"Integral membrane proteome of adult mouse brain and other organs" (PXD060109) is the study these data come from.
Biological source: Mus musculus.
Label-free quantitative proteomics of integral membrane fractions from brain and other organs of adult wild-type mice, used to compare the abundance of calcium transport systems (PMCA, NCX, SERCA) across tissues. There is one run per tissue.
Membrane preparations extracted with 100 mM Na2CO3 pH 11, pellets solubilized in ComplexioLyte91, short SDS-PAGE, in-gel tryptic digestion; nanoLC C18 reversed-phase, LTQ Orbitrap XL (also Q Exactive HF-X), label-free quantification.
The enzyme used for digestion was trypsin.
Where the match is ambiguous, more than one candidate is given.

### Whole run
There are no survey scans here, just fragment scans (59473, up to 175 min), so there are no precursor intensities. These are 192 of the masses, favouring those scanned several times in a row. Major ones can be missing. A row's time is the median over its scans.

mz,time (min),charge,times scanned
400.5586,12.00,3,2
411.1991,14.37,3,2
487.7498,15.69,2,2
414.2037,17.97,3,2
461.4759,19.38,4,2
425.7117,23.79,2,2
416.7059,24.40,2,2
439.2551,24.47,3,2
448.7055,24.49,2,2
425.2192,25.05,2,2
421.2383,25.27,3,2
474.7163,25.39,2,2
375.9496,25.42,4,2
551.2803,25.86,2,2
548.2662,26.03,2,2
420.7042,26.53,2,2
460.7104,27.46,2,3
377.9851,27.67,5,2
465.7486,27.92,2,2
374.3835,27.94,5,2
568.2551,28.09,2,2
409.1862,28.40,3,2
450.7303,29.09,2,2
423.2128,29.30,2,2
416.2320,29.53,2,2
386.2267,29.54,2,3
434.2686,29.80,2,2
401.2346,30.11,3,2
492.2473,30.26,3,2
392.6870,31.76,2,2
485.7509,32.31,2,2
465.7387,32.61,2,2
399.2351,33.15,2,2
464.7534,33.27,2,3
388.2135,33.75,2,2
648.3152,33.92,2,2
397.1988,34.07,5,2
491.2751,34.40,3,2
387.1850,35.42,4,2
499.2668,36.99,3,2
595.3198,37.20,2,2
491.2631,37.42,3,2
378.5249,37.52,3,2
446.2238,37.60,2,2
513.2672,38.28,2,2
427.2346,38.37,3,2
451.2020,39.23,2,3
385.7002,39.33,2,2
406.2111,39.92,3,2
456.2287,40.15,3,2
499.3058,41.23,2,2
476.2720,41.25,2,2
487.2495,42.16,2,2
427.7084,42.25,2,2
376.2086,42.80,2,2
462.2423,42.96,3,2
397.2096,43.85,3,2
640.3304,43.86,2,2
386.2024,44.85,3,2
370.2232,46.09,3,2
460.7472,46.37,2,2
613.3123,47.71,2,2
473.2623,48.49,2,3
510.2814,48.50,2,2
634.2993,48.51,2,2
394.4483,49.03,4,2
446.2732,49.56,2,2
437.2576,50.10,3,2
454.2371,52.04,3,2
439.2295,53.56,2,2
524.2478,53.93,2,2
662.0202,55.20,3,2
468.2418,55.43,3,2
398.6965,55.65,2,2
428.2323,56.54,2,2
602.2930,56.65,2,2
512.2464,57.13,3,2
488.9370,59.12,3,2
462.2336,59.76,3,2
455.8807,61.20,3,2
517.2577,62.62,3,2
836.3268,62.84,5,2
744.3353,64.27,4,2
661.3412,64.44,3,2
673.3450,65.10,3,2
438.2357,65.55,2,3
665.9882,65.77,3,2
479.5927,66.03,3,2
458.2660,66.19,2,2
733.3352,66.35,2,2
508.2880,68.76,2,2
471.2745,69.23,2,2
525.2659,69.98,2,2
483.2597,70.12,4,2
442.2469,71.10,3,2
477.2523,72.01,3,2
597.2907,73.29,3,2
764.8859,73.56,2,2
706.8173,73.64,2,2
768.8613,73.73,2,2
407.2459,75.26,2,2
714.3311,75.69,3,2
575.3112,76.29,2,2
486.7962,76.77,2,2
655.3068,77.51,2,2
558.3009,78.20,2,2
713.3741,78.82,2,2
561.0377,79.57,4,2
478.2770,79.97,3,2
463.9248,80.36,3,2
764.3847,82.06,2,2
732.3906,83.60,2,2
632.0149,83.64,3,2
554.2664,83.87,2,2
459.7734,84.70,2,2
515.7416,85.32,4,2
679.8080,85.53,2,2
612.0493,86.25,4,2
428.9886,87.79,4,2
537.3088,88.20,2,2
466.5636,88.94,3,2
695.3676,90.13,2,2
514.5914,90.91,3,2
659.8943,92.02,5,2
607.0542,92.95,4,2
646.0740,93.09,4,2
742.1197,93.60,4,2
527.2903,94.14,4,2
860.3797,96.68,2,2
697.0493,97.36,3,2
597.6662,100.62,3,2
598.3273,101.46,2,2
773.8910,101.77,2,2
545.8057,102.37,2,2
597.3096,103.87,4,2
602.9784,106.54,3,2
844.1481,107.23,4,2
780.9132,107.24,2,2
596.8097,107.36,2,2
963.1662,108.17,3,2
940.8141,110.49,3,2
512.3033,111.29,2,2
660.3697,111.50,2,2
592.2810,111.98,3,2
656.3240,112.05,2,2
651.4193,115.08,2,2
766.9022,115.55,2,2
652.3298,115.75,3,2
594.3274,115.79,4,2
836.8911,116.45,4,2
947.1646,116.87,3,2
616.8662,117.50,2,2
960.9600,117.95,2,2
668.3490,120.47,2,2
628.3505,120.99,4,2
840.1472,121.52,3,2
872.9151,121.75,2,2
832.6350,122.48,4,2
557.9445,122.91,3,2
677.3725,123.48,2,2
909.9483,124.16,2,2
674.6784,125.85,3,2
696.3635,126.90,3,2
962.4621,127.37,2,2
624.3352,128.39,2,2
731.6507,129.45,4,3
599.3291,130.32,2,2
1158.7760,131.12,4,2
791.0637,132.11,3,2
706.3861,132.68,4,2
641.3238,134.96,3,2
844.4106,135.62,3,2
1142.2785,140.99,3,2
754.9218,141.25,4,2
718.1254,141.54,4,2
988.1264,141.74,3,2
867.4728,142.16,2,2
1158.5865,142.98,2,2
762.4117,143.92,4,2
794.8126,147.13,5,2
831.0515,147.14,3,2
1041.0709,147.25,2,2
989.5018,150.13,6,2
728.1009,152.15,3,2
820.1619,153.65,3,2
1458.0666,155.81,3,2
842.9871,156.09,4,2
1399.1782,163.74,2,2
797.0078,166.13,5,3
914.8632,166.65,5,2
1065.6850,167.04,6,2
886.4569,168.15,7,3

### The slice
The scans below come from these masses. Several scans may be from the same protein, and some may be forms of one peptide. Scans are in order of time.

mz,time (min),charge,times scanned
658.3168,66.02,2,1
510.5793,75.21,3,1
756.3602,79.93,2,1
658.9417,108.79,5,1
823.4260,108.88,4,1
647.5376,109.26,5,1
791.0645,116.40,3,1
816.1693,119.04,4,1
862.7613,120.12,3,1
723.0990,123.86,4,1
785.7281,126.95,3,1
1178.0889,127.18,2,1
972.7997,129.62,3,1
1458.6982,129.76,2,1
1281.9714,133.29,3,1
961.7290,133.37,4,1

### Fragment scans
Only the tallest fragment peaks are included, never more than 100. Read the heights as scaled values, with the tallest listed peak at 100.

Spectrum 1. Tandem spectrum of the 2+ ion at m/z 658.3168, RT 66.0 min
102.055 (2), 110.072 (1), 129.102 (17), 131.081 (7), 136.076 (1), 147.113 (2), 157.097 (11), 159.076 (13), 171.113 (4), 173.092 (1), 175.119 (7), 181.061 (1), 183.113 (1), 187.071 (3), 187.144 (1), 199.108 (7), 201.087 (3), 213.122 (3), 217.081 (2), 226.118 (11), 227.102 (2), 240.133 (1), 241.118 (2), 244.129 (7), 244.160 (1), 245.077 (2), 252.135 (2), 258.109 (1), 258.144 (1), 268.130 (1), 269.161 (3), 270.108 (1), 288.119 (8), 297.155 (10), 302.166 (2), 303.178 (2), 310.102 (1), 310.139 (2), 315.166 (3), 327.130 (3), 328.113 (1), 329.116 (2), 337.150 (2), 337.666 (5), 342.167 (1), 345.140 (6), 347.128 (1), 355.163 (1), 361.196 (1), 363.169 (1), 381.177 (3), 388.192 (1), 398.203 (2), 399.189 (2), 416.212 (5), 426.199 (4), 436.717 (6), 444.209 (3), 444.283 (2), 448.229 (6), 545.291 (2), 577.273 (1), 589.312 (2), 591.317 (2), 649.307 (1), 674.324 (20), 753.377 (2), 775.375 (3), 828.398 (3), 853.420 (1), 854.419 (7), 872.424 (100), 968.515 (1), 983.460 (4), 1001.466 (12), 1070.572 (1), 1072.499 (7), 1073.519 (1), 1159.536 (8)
First choice: GVSAEPTPESWR
Confidence: 0.99
From: Long-chain fatty acid transport protein 2 (Slc27a2, O35488)
Fragment annotation: 175.119 y_1 | 361.196 y_2 | 448.229 y_3 | 577.273 y_4 | 674.324 y_5 | 775.375 y_6 | 388.192 y_6^2 | 872.424 y_7 | 436.717 y_7^2 | 1001.466 y_8 | 1072.499 y_9 | 1159.536 y_10 | 157.097 b_2 | 244.129 b_3 | 315.166 b_4 | 444.209 b_5 | 854.419 y_7-H2O | 983.460 y_8-H2O | 226.118 b_3-H2O | 297.155 b_4-H2O | 426.199 b_5-H2O | 129.102 a_2 | 416.212 a_5 | 649.307 prec-H2O^2 | 131.081 int SA-CO | 159.076 int SA | 171.113 int PT-CO | 173.092 int AE-CO | 199.108 int PT | 201.087 int AE | 217.081 int ES | 227.102 int EP | 240.133 int VSA-H2O | 258.144 int VSA | 270.108 int SAE-H2O | 288.119 int SAE | 399.189 int AEPT | 102.055 imm E

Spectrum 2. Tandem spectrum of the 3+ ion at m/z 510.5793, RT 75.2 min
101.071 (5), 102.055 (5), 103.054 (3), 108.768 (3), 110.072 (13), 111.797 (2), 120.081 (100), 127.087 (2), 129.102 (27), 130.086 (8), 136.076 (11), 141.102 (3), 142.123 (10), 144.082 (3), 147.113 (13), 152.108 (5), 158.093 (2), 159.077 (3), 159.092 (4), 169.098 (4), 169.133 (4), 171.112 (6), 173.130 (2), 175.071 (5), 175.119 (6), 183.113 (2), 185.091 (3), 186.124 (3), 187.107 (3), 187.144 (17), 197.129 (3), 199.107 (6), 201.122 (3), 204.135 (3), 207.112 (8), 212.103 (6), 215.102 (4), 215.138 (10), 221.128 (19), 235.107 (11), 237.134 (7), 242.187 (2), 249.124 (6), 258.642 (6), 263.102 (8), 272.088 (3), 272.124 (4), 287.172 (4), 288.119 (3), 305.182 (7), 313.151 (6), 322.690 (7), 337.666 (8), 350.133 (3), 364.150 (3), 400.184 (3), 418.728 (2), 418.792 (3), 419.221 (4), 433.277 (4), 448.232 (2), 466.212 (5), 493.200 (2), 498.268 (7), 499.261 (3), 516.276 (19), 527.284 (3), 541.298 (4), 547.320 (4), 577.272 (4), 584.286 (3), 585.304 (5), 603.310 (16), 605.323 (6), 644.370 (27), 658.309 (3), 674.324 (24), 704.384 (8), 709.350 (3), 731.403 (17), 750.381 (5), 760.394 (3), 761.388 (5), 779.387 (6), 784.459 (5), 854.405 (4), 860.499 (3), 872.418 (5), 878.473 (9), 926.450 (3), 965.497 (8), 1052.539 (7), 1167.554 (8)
Against scan 1, this peptide measures about 214.10 Da heavier. Recurring here: scan 1's y_1, y_3, y_4, y_5 and y_7. Shifted by that mass: scan 1's b_5 to 658.309 (b_7 here).
First choice: VDGVSAEPTPESWR
Confidence: 0.90
From: Long-chain fatty acid transport protein 2 (Slc27a2, O35488)
Fragment annotation: 175.119 y_1 | 448.232 y_3 | 577.272 y_4 | 674.324 y_5 | 337.666 y_5^2 | 872.418 y_7 | 215.102 b_2 | 272.124 b_3 | 658.309 b_7 | 158.093 y_1-NH3 | 187.107 a_2 | 102.055 imm E | 159.092 imm W

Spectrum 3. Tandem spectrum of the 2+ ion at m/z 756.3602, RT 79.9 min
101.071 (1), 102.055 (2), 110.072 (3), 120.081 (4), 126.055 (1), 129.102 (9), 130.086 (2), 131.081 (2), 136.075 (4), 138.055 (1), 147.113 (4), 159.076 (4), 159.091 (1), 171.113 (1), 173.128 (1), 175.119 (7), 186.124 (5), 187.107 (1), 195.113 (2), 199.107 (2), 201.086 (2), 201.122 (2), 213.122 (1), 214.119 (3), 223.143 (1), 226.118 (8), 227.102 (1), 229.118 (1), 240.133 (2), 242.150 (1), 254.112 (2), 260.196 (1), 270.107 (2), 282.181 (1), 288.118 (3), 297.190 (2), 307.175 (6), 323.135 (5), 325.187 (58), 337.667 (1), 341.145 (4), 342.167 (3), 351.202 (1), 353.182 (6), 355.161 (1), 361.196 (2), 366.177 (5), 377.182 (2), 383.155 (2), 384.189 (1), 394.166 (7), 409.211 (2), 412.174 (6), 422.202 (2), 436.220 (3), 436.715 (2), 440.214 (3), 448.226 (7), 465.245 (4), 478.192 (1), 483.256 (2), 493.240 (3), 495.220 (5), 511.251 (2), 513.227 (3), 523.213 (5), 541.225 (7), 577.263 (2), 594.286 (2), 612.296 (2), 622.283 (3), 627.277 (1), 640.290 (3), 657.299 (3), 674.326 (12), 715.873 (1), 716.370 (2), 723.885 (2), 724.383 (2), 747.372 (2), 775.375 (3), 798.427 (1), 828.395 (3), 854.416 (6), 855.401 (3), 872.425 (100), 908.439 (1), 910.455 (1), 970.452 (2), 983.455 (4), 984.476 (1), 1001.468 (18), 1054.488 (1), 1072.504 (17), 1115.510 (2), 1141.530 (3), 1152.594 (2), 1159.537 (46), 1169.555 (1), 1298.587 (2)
Compared with scan 2, this peptide measures about 18.01 Da lighter. Shared peaks include scan 2's y_1, y_3, y_5 and y_7. Moved by the same mass: that scan's b_3 to 254.112, b_7 to 640.290.
First choice: VD(-18.01)GVSAEPTPESWR
Confidence: 0.85
From: Long-chain fatty acid transport protein 2 (Slc27a2, O35488)
Fragment annotation: 175.119 y_1 | 361.196 y_2 | 448.226 y_3 | 674.326 y_5 | 775.375 y_6 | 872.425 y_7 | 436.715 y_7^2 | 1001.468 y_8 | 1072.504 y_9 | 1159.537 y_10 | 254.112 b_3 | 353.182 b_4 | 440.214 b_5 | 511.251 b_6 | 640.290 b_7 | 657.299 y_5-NH3 | 854.416 y_7-H2O | 855.401 y_7-NH3 | 983.455 y_8-H2O | 1054.488 y_9-H2O | 1141.530 y_10-H2O | 1298.587 y_12-NH3 | 422.202 b_5-H2O | 493.240 b_6-H2O | 622.283 b_7-H2O | 226.118 a_3 | 325.187 a_4 | 483.256 a_6 | 612.296 a_7 | 131.081 int SA-CO | 159.076 int SA | 171.113 int PT-CO | 187.107 int VS | 199.107 int PT | 201.086 int AE | 227.102 int EP | 270.107 int SAE-H2O | 288.118 int SAE | 341.145 int D(-18.01)GVS | 102.055 imm E | 159.091 imm W

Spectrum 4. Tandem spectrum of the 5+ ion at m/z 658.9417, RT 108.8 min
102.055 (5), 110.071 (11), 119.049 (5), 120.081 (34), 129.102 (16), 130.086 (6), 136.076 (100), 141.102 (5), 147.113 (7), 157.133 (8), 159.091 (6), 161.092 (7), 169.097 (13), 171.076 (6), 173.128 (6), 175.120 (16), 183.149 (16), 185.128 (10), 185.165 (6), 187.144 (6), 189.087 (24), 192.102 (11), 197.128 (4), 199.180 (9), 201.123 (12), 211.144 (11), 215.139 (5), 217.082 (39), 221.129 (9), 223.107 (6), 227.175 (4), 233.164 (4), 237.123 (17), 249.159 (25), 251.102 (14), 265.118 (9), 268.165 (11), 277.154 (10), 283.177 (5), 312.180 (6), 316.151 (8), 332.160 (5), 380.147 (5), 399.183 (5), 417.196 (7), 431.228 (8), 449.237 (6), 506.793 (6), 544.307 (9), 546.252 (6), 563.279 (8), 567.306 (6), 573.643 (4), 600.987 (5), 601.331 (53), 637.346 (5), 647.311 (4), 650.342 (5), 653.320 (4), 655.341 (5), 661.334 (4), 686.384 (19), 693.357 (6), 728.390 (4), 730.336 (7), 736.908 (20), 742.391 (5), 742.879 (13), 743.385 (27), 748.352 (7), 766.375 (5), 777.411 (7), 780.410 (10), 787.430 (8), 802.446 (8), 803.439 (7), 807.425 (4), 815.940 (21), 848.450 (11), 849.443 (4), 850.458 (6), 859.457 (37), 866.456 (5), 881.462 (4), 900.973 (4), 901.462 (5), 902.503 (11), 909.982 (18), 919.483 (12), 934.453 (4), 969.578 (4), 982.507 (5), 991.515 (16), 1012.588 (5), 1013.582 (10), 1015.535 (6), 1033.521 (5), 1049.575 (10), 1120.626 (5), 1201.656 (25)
First choice: SEVTFTTPAVYIYTSGTTGLPK(+57.02)AATINHHR
Confidence: 0.75
From: Long-chain fatty acid transport protein 2 (Slc27a2, O35488), if the peptide is right
Fragment annotation: 175.120 y_1 | 312.180 y_2 | 449.237 y_3 | 563.279 y_4 | 777.411 y_6 | 848.450 y_7 | 919.483 y_8 | 1201.656 y_10 | 601.331 y_10^2 | 686.384 y_12^2 | 736.908 y_13^2 | 787.430 y_14^2 | 815.940 y_15^2 | 859.457 y_16^2 | 909.982 y_17^2 | 991.515 y_18^2 | 217.082 b_2 | 316.151 b_3 | 417.196 b_4 | 934.453 b_9 | 1033.521 b_10 | 431.228 y_3-H2O | 728.390 y_13-NH3^2 | 807.425 y_15-NH3^2 | 850.458 y_16-H2O^2 | 900.973 y_17-H2O^2 | 982.507 y_18-H2O^2 | 399.183 b_4-H2O | 546.252 b_5-H2O | 647.311 b_6-H2O | 748.352 b_7-H2O | 189.087 a_2 | 655.341 prec-H2O^5 | 141.102 int PA-CO | 169.097 int PA | 173.128 int VT-CO | 183.149 int LP-CO | 187.144 int TI-CO | 197.128 int TI-H2O | 201.123 int VT | 211.144 int LP | 215.139 int TI | 237.123 int YT-CO | 249.159 int YI-CO | 265.118 int YT | 268.165 int PAV | 277.154 int YI | 283.177 int PK(+57.02) | 102.055 imm E | 110.071 imm H | 120.081 imm F | 136.076 imm Y

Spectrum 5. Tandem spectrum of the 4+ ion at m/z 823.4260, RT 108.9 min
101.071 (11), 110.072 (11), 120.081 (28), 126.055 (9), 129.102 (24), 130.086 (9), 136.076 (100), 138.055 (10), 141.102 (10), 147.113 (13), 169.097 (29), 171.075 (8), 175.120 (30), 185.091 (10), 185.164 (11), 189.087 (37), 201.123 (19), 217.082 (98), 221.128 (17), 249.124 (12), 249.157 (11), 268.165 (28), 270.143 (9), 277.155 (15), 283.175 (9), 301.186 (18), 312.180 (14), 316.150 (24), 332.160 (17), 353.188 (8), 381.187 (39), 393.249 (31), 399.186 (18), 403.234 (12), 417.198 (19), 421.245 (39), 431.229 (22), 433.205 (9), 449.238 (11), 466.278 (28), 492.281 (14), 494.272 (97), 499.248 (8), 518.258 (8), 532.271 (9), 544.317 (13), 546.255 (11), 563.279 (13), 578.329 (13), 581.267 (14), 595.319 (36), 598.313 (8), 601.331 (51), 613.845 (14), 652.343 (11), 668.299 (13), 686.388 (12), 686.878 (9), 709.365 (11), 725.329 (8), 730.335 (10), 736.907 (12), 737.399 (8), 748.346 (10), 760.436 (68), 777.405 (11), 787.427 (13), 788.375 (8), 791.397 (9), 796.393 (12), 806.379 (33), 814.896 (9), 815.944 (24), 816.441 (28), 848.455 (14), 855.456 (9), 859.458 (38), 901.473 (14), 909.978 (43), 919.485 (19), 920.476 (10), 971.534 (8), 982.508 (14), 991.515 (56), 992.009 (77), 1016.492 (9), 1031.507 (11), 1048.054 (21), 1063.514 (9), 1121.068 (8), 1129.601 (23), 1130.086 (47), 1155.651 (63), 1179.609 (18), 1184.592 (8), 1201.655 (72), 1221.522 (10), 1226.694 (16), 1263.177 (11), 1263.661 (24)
First choice: SEVTFTTPAVYIYTSGTTGLPK(+57.02)AATINHHR
Confidence: 0.75
From: Long-chain fatty acid transport protein 2 (Slc27a2, O35488), if the peptide is right
Fragment annotation: 175.120 y_1 | 312.180 y_2 | 449.238 y_3 | 563.279 y_4 | 777.405 y_6 | 848.455 y_7 | 919.485 y_8 | 1201.655 y_10 | 601.331 y_10^2 | 686.388 y_12^2 | 736.907 y_13^2 | 787.427 y_14^2 | 815.944 y_15^2 | 859.458 y_16^2 | 909.978 y_17^2 | 991.515 y_18^2 | 1048.054 y_19^2 | 1263.177 y_23^2 | 217.082 b_2 | 316.150 b_3 | 417.198 b_4 | 431.229 y_3-H2O | 901.473 y_8-H2O | 982.508 y_18-H2O^2 | 1121.068 y_20-NH3^2 | 399.186 b_4-H2O | 546.255 b_5-H2O | 748.346 b_7-H2O | 189.087 a_2 | 141.102 int PA-CO | 169.097 int PA | 201.123 int VT | 221.128 int TF-CO | 249.124 int TF | 249.157 int YI-CO | 268.165 int PAV | 270.143 int TPA | 277.155 int YI | 283.175 int PK(+57.02) | 110.072 imm H | 120.081 imm F | 136.076 imm Y | 816.441 y_15^2 isotope | 992.009 y_18^2 isotope

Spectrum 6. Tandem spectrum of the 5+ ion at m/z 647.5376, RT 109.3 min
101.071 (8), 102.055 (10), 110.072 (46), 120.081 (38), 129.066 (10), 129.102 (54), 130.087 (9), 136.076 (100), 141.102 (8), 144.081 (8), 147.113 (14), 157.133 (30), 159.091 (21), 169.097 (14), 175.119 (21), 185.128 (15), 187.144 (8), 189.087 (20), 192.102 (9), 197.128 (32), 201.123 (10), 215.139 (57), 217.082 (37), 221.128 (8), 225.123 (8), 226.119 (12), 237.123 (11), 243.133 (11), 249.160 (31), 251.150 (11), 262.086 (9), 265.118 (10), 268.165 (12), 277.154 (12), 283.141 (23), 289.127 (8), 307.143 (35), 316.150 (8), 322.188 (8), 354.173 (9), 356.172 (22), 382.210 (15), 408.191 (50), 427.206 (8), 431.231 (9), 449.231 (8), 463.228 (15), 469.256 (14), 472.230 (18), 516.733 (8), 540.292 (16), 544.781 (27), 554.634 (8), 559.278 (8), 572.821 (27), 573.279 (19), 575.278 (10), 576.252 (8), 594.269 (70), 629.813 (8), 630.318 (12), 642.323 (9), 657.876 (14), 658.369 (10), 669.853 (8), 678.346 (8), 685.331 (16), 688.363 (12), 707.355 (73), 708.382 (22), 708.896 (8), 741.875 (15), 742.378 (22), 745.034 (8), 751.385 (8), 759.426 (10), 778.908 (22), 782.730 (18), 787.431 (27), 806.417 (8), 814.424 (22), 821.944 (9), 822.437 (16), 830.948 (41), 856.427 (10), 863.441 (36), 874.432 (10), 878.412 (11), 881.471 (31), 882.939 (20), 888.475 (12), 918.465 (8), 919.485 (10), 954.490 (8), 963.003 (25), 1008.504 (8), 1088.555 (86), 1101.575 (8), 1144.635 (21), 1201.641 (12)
First choice: SEVTFTTPAVYIYTSGTTGLPKAATINHHR
Confidence: 0.90
From: Long-chain fatty acid transport protein 2 (Slc27a2, O35488)
Fragment annotation: 175.119 y_1 | 225.123 y_3^2 | 919.485 y_8 | 1144.635 y_10 | 572.821 y_10^2 | 657.876 y_12^2 | 787.431 y_15^2 | 830.948 y_16^2 | 881.471 y_17^2 | 963.003 y_18^2 | 217.082 b_2 | 316.150 b_3 | 821.944 y_16-H2O^2 | 822.437 y_16-NH3^2 | 954.490 y_18-NH3^2 | 189.087 a_2 | 268.165 int PAV | 431.231 int PAVY | 102.055 imm E | 110.072 imm H | 120.081 imm F | 136.076 imm Y
Likely co-fragmented peptide: EIIKEM(+15.99)NSAFAHLPQGVLWTC(+57.02)K (4+, m/z 647.83): 147.113 y_1 | 243.133 b_2 | 307.143 y_2 | 408.191 y_3 | 594.269 y_4 | 707.355 y_5 | 863.441 y_7 | 874.432 b_7 | 1088.555 y_9 | 1201.641 y_10

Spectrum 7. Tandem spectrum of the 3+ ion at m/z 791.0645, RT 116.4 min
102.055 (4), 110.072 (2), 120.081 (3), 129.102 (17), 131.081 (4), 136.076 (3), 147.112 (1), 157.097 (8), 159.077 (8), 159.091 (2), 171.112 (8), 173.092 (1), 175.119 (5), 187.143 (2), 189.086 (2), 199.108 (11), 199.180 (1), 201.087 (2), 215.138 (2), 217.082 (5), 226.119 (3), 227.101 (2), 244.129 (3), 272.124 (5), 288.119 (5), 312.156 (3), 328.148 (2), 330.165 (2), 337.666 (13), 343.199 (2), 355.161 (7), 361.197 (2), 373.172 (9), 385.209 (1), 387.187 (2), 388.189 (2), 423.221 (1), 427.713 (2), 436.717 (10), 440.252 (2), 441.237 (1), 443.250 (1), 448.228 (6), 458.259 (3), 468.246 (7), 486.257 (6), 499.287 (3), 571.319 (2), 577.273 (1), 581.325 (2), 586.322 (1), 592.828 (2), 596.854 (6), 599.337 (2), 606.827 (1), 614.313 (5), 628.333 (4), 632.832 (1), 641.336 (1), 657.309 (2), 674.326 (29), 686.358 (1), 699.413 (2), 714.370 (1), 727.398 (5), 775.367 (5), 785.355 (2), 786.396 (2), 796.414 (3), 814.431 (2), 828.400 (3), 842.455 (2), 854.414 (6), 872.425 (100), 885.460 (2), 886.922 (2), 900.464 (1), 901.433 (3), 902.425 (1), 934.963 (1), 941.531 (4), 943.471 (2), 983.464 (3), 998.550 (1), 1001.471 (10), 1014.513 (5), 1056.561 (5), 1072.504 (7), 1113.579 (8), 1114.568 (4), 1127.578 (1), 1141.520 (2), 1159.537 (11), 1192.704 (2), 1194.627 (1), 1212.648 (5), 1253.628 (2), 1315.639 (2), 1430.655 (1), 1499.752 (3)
Relative to scan 2, this peptide measures about 841.46 Da heavier. Shared peaks include that scan's y_1, y_3, y_4, y_5, y_5^2 and y_7. Shifted by that mass: that scan's b_2 to 1056.561 (b_10 here), b_3 to 1113.579 (b_11 here), b_7 to 1499.752 (b_15 here).
First choice: GVDTILDKVDGVSAEPTPESWR
Confidence: 0.99
From: Long-chain fatty acid transport protein 2 (Slc27a2, O35488)
Fragment annotation: 175.119 y_1 | 361.197 y_2 | 448.228 y_3 | 577.273 y_4 | 674.326 y_5 | 337.666 y_5^2 | 775.367 y_6 | 388.189 y_6^2 | 872.425 y_7 | 436.717 y_7^2 | 1001.471 y_8 | 1072.504 y_9 | 1159.537 y_10 | 1315.639 y_12 | 1430.655 y_13 | 886.922 y_16^2 | 943.471 y_17^2 | 157.097 b_2 | 272.124 b_3 | 373.172 b_4 | 486.257 b_5 | 599.337 b_6 | 714.370 b_7 | 842.455 b_8 | 941.531 b_9 | 1056.561 b_10 | 1113.579 b_11 | 1212.648 b_12 | 606.827 b_12^2 | 1499.752 b_15 | 854.414 y_7-H2O | 427.713 y_7-H2O^2 | 983.464 y_8-H2O | 1141.520 y_10-H2O | 934.963 y_17-NH3^2 | 355.161 b_4-H2O | 468.246 b_5-H2O | 581.325 b_6-H2O | 1194.627 b_12-H2O | 641.336 b_13-H2O^2 | 129.102 a_2 | 244.129 a_3 | 458.259 a_5 | 131.081 int SA-CO | 159.077 int SA | 171.112 int PT-CO | 173.092 int AE-CO | 187.143 int TI-CO | 189.086 int DT-CO | 199.108 int PT | 201.087 int AE | 215.138 int TI | 217.082 int DT | 227.101 int EP | 288.119 int SAE | 312.156 int DTI-H2O | 328.148 int EPT | 330.165 int DTI | 343.199 int DKV | 387.187 int VSAE | 443.250 int DTIL | 102.055 imm E | 159.091 imm W

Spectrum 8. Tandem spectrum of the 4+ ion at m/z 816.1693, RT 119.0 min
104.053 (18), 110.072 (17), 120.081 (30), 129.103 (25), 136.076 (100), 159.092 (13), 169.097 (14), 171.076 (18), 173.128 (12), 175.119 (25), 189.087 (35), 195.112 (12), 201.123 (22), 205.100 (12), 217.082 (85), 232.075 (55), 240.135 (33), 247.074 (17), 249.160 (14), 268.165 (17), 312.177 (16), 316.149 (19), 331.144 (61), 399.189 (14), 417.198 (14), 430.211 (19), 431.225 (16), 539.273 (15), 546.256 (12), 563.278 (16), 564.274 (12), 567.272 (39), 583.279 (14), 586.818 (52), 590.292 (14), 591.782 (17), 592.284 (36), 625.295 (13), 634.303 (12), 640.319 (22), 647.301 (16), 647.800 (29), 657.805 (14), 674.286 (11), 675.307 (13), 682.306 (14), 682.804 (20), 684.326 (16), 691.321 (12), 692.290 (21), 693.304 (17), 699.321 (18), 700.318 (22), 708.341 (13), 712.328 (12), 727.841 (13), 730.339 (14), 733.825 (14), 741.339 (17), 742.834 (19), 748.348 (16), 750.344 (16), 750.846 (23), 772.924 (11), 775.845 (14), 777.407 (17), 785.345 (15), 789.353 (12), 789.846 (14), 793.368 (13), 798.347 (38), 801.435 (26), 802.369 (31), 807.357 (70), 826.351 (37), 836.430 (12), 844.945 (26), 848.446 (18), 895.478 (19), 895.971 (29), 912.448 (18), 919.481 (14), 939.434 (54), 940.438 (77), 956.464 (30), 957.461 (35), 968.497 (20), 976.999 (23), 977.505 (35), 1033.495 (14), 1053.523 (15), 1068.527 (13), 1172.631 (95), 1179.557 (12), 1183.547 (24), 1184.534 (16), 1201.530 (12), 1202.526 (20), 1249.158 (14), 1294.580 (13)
Against scan 6, the neutral mass is about 28.00 Da heavier. The peaks in common include scan 6's b_2, b_3, y_1 and y_8. Shifted by that mass, divided by the ion's charge: that scan's y_10 to 1172.631, y_10^2 to 586.818, y_15^2 to 801.435, y_16^2 to 844.945, y_17^2 to 895.478.
First choice: SEVTFTTPAVYIYTSGTTGLPK(+27.99)AATINHHR
Confidence: 0.85
From: Long-chain fatty acid transport protein 2 (Slc27a2, O35488)
Fragment annotation: 175.119 y_1 | 312.177 y_2 | 563.278 y_4 | 777.407 y_6 | 848.446 y_7 | 919.481 y_8 | 1172.631 y_10 | 586.818 y_10^2 | 772.924 y_14^2 | 801.435 y_15^2 | 844.945 y_16^2 | 895.478 y_17^2 | 976.999 y_18^2 | 217.082 b_2 | 316.149 b_3 | 417.198 b_4 | 564.274 b_5 | 431.225 y_3-H2O | 836.430 y_16-NH3^2 | 968.497 y_18-NH3^2 | 399.189 b_4-H2O | 546.256 b_5-H2O | 647.301 b_6-H2O | 748.348 b_7-H2O | 189.087 a_2 | 268.165 int PAV | 110.072 imm H | 120.081 imm F | 136.076 imm Y | 977.505 y_18^2 isotope

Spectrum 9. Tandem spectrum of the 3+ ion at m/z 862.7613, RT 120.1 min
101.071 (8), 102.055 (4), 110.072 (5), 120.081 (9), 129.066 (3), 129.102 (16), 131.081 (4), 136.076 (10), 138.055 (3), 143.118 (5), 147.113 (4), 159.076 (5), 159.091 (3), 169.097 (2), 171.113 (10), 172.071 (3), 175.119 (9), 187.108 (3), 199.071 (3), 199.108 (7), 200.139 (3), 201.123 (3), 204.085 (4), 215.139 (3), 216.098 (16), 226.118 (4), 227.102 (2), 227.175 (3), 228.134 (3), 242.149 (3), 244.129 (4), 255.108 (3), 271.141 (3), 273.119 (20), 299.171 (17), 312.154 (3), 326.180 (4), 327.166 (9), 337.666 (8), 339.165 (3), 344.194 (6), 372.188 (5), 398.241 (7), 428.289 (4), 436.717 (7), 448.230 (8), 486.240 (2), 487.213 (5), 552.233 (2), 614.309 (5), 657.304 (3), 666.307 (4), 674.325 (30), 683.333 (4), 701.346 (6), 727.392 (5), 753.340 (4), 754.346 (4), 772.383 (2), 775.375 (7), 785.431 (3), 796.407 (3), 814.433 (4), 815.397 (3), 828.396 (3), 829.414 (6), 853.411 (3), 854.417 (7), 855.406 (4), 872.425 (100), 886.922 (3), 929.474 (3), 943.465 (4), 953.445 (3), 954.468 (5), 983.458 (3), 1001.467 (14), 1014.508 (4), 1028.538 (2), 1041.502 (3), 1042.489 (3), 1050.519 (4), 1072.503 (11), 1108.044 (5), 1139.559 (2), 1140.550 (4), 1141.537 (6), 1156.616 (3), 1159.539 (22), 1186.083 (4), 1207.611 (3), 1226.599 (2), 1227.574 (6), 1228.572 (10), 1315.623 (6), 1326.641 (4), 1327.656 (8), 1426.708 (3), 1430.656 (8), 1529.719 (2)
Compared with scan 7, the neutral mass is about 215.09 Da heavier. Recurring here: that scan's y_7^2, y_8, y_9, y_10, y_12, y_13, y_16^2 and y_17^2. Shifted by that mass: that scan's b_2 to 372.188 (b_4 here), b_3 to 487.213 (b_5 here), b_5 to 701.346 (b_7 here), b_6 to 814.433 (b_8 here), b_9 to 1156.616 (b_11 here).
First choice: TNGVDTILDKVDGVSAEPTPESWR
Confidence: 0.99
From: Long-chain fatty acid transport protein 2 (Slc27a2, O35488)
Fragment annotation: 175.119 y_1 | 448.230 y_3 | 674.325 y_5 | 337.666 y_5^2 | 775.375 y_6 | 872.425 y_7 | 436.717 y_7^2 | 1001.467 y_8 | 1072.503 y_9 | 1159.539 y_10 | 1315.623 y_12 | 1430.656 y_13 | 1529.719 y_14 | 829.414 y_15^2 | 886.922 y_16^2 | 943.465 y_17^2 | 1108.044 y_20^2 | 1186.083 y_22^2 | 216.098 b_2 | 273.119 b_3 | 372.188 b_4 | 487.213 b_5 | 701.346 b_7 | 814.433 b_8 | 1156.616 b_11 | 657.304 y_5-NH3 | 854.417 y_7-H2O | 855.406 y_7-NH3 | 983.458 y_8-H2O | 1141.537 y_10-H2O | 199.071 b_2-NH3 | 255.108 b_3-H2O | 683.333 b_7-H2O | 344.194 a_4 | 131.081 int SA-CO | 159.076 int SA | 169.097 int VS-H2O | 171.113 int PT-CO | 172.071 int NG | 187.108 int VS | 199.108 int PT | 215.139 int TI | 227.102 int EP | 227.175 int IL | 244.129 int DK | 271.141 int NGV | 102.055 imm E | 159.091 imm W

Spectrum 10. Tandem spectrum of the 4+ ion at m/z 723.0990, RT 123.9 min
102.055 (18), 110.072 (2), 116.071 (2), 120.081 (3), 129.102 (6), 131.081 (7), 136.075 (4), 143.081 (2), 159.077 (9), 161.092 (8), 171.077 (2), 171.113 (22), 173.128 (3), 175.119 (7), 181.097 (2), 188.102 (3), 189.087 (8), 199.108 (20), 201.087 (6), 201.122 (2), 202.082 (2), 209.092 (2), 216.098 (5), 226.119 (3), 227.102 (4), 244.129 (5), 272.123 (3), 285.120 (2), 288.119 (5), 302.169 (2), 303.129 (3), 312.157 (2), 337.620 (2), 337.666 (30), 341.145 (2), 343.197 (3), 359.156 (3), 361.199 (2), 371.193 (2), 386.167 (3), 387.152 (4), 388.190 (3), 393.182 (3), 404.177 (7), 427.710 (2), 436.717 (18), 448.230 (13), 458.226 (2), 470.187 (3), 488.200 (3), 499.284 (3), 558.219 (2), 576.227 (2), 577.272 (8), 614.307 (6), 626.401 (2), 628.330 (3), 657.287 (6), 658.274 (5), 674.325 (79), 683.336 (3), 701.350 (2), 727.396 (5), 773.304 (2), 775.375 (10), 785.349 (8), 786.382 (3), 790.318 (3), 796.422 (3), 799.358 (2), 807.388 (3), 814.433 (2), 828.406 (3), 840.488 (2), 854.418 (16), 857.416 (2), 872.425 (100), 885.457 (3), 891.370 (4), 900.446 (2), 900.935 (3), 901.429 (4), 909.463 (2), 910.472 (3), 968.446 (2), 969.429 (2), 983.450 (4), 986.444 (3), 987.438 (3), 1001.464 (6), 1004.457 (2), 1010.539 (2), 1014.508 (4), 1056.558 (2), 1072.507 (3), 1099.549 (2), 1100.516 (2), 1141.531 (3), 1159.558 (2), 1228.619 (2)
Compared with scan 9, this peptide measures about 303.10 Da heavier. Recurring here: scan 9's y_3, y_5, y_5^2, y_6, y_7, y_7^2, y_8 and y_9. Shifted by that mass: scan 9's b_3 to 576.227 (b_6 here), b_5 to 790.318 (b_8 here), b_7 to 1004.457 (b_10 here).
First choice: TSNTN(+0.98)GVDTILDKVDGVSAEPTPESWR
Confidence: 0.95
From: Long-chain fatty acid transport protein 2 (Slc27a2, O35488)
Fragment annotation: 175.119 y_1 | 361.199 y_2 | 448.230 y_3 | 577.272 y_4 | 674.325 y_5 | 337.666 y_5^2 | 775.375 y_6 | 388.190 y_6^2 | 872.425 y_7 | 436.717 y_7^2 | 1001.464 y_8 | 1072.507 y_9 | 189.087 b_2 | 303.129 b_3 | 404.177 b_4 | 576.227 b_6 | 790.318 b_8 | 891.370 b_9 | 1004.457 b_10 | 854.418 y_7-H2O | 427.710 y_7-H2O^2 | 983.450 y_8-H2O | 1141.531 y_10-H2O | 171.077 b_2-H2O | 285.120 b_3-H2O | 386.167 b_4-H2O | 387.152 b_4-NH3 | 558.219 b_6-H2O | 657.287 b_7-H2O | 658.274 b_7-NH3 | 986.444 b_10-H2O | 1100.516 b_11-NH3 | 807.388 b_16-H2O^2 | 857.416 b_17-NH3^2 | 900.935 b_18-NH3^2 | 161.092 a_2 | 131.081 int SA-CO | 159.077 int SA | 171.113 int PT-CO | 181.097 int PT-H2O | 188.102 int NT-CO | 199.108 int PT | 201.087 int AE | 202.082 int SN | 209.092 int EP-H2O | 216.098 int NT | 227.102 int EP | 244.129 int DK | 272.123 int N(+0.98)GV | 288.119 int SAE | 343.197 int DKV | 359.156 int DGVS | 371.193 int VDGV | 458.226 int DKVD | 102.055 imm E

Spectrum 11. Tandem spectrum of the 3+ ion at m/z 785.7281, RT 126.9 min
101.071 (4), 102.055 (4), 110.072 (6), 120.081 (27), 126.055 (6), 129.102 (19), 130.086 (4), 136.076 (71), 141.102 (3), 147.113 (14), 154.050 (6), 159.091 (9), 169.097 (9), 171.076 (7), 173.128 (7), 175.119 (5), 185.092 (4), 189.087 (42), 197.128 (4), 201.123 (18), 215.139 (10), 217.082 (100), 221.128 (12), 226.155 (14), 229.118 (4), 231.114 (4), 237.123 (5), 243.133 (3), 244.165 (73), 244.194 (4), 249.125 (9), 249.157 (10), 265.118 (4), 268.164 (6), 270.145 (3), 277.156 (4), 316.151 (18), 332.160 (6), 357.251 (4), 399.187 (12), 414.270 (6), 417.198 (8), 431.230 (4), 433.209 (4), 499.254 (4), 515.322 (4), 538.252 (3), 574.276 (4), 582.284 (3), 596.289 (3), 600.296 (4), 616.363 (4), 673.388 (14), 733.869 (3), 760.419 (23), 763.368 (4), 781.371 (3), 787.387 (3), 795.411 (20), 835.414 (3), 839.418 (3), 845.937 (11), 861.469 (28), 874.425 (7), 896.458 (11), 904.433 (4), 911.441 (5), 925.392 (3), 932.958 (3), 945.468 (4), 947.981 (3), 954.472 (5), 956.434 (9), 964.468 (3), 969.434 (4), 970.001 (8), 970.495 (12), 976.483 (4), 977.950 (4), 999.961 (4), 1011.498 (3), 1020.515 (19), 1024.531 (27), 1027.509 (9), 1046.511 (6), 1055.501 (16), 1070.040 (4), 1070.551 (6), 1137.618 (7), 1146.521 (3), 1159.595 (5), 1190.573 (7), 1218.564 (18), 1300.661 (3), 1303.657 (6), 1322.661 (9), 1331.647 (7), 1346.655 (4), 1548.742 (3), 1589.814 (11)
First choice: not identified

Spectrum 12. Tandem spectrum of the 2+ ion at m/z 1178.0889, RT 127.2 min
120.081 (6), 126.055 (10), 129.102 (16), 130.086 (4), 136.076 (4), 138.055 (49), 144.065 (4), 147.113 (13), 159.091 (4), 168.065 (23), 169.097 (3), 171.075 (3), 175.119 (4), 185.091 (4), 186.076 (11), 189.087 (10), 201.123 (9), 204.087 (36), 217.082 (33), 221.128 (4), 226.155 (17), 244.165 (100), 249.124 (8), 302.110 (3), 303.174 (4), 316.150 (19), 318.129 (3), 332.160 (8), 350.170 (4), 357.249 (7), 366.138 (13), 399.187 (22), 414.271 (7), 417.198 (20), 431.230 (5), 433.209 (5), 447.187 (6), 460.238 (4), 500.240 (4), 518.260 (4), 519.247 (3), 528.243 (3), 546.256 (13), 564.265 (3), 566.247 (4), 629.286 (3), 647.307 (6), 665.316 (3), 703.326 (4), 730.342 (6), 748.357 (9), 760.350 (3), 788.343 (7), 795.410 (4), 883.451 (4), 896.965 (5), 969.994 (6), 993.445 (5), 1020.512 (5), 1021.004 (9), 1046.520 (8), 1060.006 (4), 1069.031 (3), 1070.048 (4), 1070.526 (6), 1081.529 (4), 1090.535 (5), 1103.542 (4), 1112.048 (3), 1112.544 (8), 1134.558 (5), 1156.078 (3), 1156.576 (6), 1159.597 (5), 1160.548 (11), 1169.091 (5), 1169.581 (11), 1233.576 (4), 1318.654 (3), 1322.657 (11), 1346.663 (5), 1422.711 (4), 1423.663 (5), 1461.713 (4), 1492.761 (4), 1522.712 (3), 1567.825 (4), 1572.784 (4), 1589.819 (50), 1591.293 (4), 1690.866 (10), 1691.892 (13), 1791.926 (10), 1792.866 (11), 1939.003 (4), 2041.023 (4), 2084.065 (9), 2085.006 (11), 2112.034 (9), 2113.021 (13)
First choice: not identified

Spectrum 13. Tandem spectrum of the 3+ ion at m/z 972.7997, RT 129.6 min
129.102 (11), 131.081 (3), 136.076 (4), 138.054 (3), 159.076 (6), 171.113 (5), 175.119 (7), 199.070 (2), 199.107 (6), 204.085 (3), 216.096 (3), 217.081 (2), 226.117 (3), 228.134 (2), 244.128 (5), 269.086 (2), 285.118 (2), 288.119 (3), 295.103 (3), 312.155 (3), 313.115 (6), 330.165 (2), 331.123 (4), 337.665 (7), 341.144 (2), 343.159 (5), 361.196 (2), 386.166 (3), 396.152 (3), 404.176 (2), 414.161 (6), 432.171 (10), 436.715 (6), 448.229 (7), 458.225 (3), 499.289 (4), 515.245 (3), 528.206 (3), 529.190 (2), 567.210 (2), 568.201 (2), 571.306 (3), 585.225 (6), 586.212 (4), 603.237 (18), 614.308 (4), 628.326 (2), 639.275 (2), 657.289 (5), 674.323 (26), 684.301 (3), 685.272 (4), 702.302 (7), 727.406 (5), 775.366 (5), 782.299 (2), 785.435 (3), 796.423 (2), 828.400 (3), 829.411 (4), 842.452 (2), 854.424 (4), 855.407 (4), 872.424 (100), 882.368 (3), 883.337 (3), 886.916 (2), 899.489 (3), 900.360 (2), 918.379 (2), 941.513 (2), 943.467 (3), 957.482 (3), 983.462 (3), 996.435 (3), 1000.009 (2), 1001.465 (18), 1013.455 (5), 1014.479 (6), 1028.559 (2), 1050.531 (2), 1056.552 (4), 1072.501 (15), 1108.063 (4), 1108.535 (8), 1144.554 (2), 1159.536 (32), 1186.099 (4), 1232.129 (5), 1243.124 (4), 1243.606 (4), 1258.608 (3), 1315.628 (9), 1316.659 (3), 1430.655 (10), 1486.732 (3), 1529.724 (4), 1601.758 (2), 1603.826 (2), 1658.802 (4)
Compared with scan 10, this peptide measures about 27.01 Da heavier. Shared peaks include scan 10's y_3, y_5, y_5^2, y_6, y_7, y_7^2, y_8 and y_9. Moved by the same mass: that scan's b_6 to 603.237, b_9 to 918.379.
First choice: (+27.99)-TSNTNGVDTILDKVDGVSAEPTPESWR
Confidence: 0.85
From: Long-chain fatty acid transport protein 2 (Slc27a2, O35488)
Fragment annotation: 175.119 y_1 | 361.196 y_2 | 448.229 y_3 | 674.323 y_5 | 337.665 y_5^2 | 775.366 y_6 | 872.424 y_7 | 436.715 y_7^2 | 1001.465 y_8 | 1072.501 y_9 | 1159.536 y_10 | 1258.608 y_11 | 1315.628 y_12 | 1430.655 y_13 | 1529.724 y_14 | 829.411 y_15^2 | 886.916 y_16^2 | 943.467 y_17^2 | 1000.009 y_18^2 | 1050.531 y_19^2 | 1186.099 y_22^2 | 1243.124 y_23^2 | 217.081 b_2 | 331.123 b_3 | 432.171 b_4 | 603.237 b_6 | 702.302 b_7 | 918.379 b_9 | 1144.554 b_11 | 1486.732 b_14 | 1601.758 b_15 | 1658.802 b_16 | 657.289 y_5-NH3 | 854.424 y_7-H2O | 855.407 y_7-NH3 | 983.462 y_8-H2O | 199.070 b_2-H2O | 313.115 b_3-H2O | 414.161 b_4-H2O | 528.206 b_5-H2O | 529.190 b_5-NH3 | 585.225 b_6-H2O | 586.212 b_6-NH3 | 684.301 b_7-H2O | 685.272 b_7-NH3 | 900.360 b_9-H2O | 1013.455 b_10-H2O | 1014.479 b_20-NH3^2 | 404.176 a_4 | 131.081 int SA-CO | 159.076 int SA | 171.113 int PT-CO | 199.107 int PT | 216.096 int NT | 244.128 int DK | 288.119 int SAE | 312.155 int DTI-H2O | 330.165 int DTI | 386.166 int NGVD | 458.225 int DKVD

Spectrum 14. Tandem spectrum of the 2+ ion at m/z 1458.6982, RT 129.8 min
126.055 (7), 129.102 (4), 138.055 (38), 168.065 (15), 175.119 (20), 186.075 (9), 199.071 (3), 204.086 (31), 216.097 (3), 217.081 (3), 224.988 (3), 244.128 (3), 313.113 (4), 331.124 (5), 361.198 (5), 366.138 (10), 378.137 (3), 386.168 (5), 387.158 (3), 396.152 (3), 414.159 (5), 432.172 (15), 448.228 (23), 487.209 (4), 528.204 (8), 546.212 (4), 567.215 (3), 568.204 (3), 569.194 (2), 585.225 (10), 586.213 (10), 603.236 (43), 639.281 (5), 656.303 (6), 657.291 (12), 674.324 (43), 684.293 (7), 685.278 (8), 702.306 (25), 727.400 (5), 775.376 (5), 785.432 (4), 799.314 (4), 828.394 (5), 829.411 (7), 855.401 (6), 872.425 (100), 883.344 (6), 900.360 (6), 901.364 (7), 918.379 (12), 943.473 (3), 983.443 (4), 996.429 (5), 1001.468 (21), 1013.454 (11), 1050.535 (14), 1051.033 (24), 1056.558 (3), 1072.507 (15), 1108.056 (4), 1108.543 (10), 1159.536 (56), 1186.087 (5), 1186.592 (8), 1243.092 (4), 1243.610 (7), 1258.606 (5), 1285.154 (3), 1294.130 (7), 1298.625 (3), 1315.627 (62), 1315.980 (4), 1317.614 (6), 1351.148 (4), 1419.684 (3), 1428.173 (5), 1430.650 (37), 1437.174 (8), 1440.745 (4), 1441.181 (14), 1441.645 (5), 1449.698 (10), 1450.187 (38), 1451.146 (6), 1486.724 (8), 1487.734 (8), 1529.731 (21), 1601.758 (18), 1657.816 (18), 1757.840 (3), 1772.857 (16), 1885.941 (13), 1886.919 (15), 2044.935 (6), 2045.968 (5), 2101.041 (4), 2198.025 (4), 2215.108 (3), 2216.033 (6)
Same neutral mass as scan 13, at another charge and at about the same time. Recurring here: that scan's y_11, y_12, y_13, y_14, y_15^2, y_17^2, y_19^2 and y_22^2.
First choice: (+27.99)-TSNTNGVDTILDKVDGVSAEPTPESWR
Confidence: 0.90
From: Long-chain fatty acid transport protein 2 (Slc27a2, O35488)
Fragment annotation: 175.119 y_1 | 361.198 y_2 | 448.228 y_3 | 674.324 y_5 | 775.376 y_6 | 872.425 y_7 | 1001.468 y_8 | 1072.507 y_9 | 1159.536 y_10 | 1258.606 y_11 | 1315.627 y_12 | 1430.650 y_13 | 1529.731 y_14 | 1657.816 y_15 | 829.411 y_15^2 | 1772.857 y_16 | 1885.941 y_17 | 943.473 y_17^2 | 1050.535 y_19^2 | 2215.108 y_20 | 1108.056 y_20^2 | 1186.087 y_22^2 | 217.081 b_2 | 331.124 b_3 | 432.172 b_4 | 546.212 b_5 | 603.236 b_6 | 702.306 b_7 | 918.379 b_9 | 1486.724 b_14 | 1601.758 b_15 | 1757.840 b_17 | 2044.935 b_20 | 657.291 y_5-NH3 | 855.401 y_7-NH3 | 983.443 y_8-H2O | 199.071 b_2-H2O | 313.113 b_3-H2O | 414.159 b_4-H2O | 528.204 b_5-H2O | 585.225 b_6-H2O | 586.213 b_6-NH3 | 684.293 b_7-H2O | 685.278 b_7-NH3 | 799.314 b_8-H2O | 900.360 b_9-H2O | 901.364 b_9-NH3 | 1013.454 b_10-H2O | 1449.698 prec-H2O^2 | 1450.187 prec-NH3^2 | 216.097 int NT | 244.128 int DK | 386.168 int NGVD | 1051.033 y_19^2 isotope | 1186.592 y_22^2 isotope | 1487.734 b_14 isotope

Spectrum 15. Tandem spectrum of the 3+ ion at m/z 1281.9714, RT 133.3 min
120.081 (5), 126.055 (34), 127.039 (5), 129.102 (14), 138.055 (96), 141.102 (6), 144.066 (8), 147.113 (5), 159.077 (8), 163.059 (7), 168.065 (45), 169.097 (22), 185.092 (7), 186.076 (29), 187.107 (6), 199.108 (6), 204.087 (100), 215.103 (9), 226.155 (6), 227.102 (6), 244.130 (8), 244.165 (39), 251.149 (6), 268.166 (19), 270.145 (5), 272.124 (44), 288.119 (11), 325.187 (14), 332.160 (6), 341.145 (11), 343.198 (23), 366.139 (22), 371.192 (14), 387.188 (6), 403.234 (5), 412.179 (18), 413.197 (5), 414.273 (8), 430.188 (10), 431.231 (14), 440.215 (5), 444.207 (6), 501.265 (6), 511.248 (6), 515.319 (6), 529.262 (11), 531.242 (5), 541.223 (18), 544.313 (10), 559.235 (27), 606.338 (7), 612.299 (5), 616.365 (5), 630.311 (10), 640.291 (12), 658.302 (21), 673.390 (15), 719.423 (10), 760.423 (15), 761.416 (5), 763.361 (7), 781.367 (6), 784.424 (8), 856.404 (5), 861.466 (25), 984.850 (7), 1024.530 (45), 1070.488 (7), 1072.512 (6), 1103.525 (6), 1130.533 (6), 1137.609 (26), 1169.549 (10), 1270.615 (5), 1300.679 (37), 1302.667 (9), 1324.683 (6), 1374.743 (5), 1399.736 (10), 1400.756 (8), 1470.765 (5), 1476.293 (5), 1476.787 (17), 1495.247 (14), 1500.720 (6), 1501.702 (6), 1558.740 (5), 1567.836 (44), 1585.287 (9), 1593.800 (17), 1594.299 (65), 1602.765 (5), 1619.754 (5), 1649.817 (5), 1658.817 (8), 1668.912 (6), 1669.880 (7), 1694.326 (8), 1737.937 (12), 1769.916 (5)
Compared with scan 2, this peptide measures about 2314.18 Da heavier. The peaks in common include scan 2's b_2, b_3 and b_7.
First choice: VDGVSAEPTPESWRSEVTFTTPAVYIYTSGTTGLPK
Confidence: 0.99
From: Long-chain fatty acid transport protein 2 (Slc27a2, O35488)
Fragment annotation: 147.113 y_1 | 244.165 y_2 | 414.273 y_4 | 515.319 y_5 | 616.365 y_6 | 673.390 y_7 | 760.423 y_8 | 861.466 y_9 | 431.231 y_9^2 | 1024.530 y_10 | 1137.609 y_11 | 1300.679 y_12 | 1399.736 y_13 | 1470.765 y_14 | 1567.836 y_15 | 784.424 y_15^2 | 1769.916 y_17 | 1593.800 y_29^2 | 215.103 b_2 | 272.124 b_3 | 371.192 b_4 | 529.262 b_6 | 658.302 b_7 | 856.404 b_9 | 1169.549 b_12 | 129.102 y_1-H2O | 226.155 y_2-H2O | 1585.287 y_29-NH3^2 | 1649.817 y_30-NH3^2 | 440.215 b_5-H2O | 511.248 b_6-H2O | 640.291 b_7-H2O | 1130.533 b_21-NH3^2 | 187.107 a_2 | 244.130 a_3 | 343.198 a_4 | 501.265 a_6 | 630.311 a_7 | 268.166 int PAV | 270.145 int TPA | 288.119 int SAE | 387.188 int VSAE | 544.313 int PAVYI | 120.081 imm F

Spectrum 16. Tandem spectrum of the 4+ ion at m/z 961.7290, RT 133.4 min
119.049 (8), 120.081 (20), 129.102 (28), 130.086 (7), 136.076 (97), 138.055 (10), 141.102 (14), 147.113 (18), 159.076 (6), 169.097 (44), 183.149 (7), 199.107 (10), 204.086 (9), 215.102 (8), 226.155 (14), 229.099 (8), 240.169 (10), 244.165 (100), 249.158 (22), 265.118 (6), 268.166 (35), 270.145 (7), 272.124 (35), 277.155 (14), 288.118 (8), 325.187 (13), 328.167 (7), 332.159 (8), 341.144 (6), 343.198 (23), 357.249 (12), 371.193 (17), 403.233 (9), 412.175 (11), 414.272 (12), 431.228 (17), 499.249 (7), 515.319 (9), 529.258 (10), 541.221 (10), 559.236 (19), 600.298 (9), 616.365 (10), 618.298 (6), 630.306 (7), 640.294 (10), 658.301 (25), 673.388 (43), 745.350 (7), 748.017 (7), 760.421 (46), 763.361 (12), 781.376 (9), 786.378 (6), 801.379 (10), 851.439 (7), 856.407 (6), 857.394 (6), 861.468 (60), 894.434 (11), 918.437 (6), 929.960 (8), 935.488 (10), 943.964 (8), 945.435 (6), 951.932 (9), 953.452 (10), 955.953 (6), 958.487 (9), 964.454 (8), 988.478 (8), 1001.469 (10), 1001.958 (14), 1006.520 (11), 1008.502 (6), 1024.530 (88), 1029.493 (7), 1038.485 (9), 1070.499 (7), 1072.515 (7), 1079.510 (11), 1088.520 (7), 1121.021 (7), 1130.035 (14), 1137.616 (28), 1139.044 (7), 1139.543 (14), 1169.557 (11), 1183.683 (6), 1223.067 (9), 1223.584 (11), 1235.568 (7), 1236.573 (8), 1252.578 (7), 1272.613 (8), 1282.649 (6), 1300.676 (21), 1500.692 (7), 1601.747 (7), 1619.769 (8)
Same neutral mass as scan 15, in a different charge state and at about the same time. Shared peaks include that scan's y_5, y_6, y_7, y_8, y_9, y_10, y_11 and y_12.
First choice: VDGVSAEPTPESWRSEVTFTTPAVYIYTSGTTGLPK
Confidence: 0.99
From: Long-chain fatty acid transport protein 2 (Slc27a2, O35488)
Fragment annotation: 147.113 y_1 | 244.165 y_2 | 357.249 y_3 | 414.272 y_4 | 515.319 y_5 | 616.365 y_6 | 673.388 y_7 | 760.421 y_8 | 861.468 y_9 | 1024.530 y_10 | 1137.616 y_11 | 1300.676 y_12 | 215.102 b_2 | 272.124 b_3 | 371.193 b_4 | 529.258 b_6 | 658.301 b_7 | 856.407 b_9 | 953.452 b_10 | 964.454 b_18^2 | 1088.520 b_20^2 | 1139.044 b_21^2 | 1272.613 b_24^2 | 129.102 y_1-H2O | 130.086 y_1-NH3 | 226.155 y_2-H2O | 249.158 y_5-H2O^2 | 1006.520 y_10-H2O | 640.294 b_7-H2O | 1079.510 b_20-H2O^2 | 1130.035 b_21-H2O^2 | 343.198 a_4 | 630.306 a_7 | 141.102 int PA-CO | 159.076 int SA | 169.097 int PA | 199.107 int PT | 265.118 int YT | 268.166 int PAV | 270.145 int TPA | 277.155 int YI | 288.118 int SAE | 431.228 int PAVY | 120.081 imm F | 136.076 imm Y | 1139.543 b_21^2 isotope

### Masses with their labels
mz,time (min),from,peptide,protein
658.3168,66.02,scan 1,GVSAEPTPESWR,Slc27a2
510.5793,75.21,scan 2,VDGVSAEPTPESWR,Slc27a2
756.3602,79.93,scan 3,VD(-18.01)GVSAEPTPESWR,Slc27a2
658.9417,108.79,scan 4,SEVTFTTPAVYIYTSGTTGLPK(+57.02)AATINHHR (uncertain),"Slc27a2, if the peptide is right"
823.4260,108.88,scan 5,SEVTFTTPAVYIYTSGTTGLPK(+57.02)AATINHHR (uncertain),"Slc27a2, if the peptide is right"
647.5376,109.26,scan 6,SEVTFTTPAVYIYTSGTTGLPKAATINHHR,Slc27a2
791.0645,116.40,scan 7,GVDTILDKVDGVSAEPTPESWR,Slc27a2
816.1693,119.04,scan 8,SEVTFTTPAVYIYTSGTTGLPK(+27.99)AATINHHR,Slc27a2
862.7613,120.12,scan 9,TNGVDTILDKVDGVSAEPTPESWR,Slc27a2
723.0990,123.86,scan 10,TSNTN(+0.98)GVDTILDKVDGVSAEPTPESWR,Slc27a2
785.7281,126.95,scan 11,unknown,-
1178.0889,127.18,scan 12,unknown,-
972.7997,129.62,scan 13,(+27.99)-TSNTNGVDTILDKVDGVSAEPTPESWR,Slc27a2
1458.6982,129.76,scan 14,(+27.99)-TSNTNGVDTILDKVDGVSAEPTPESWR,Slc27a2
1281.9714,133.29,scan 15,VDGVSAEPTPESWRSEVTFTTPAVYIYTSGTTGLPK,Slc27a2
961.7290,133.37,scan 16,VDGVSAEPTPESWRSEVTFTTPAVYIYTSGTTGLPK,Slc27a2

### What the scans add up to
- Scans 1, 2, 3, 6, 7, 8, 9, 10, 13, 14, 15 and 16: 7 peptides of Long-chain fatty acid transport protein 2 (Slc27a2, O35488). These scans cover residues 185-241 of its 620 residues. Scans 4 and 5 may belong here too.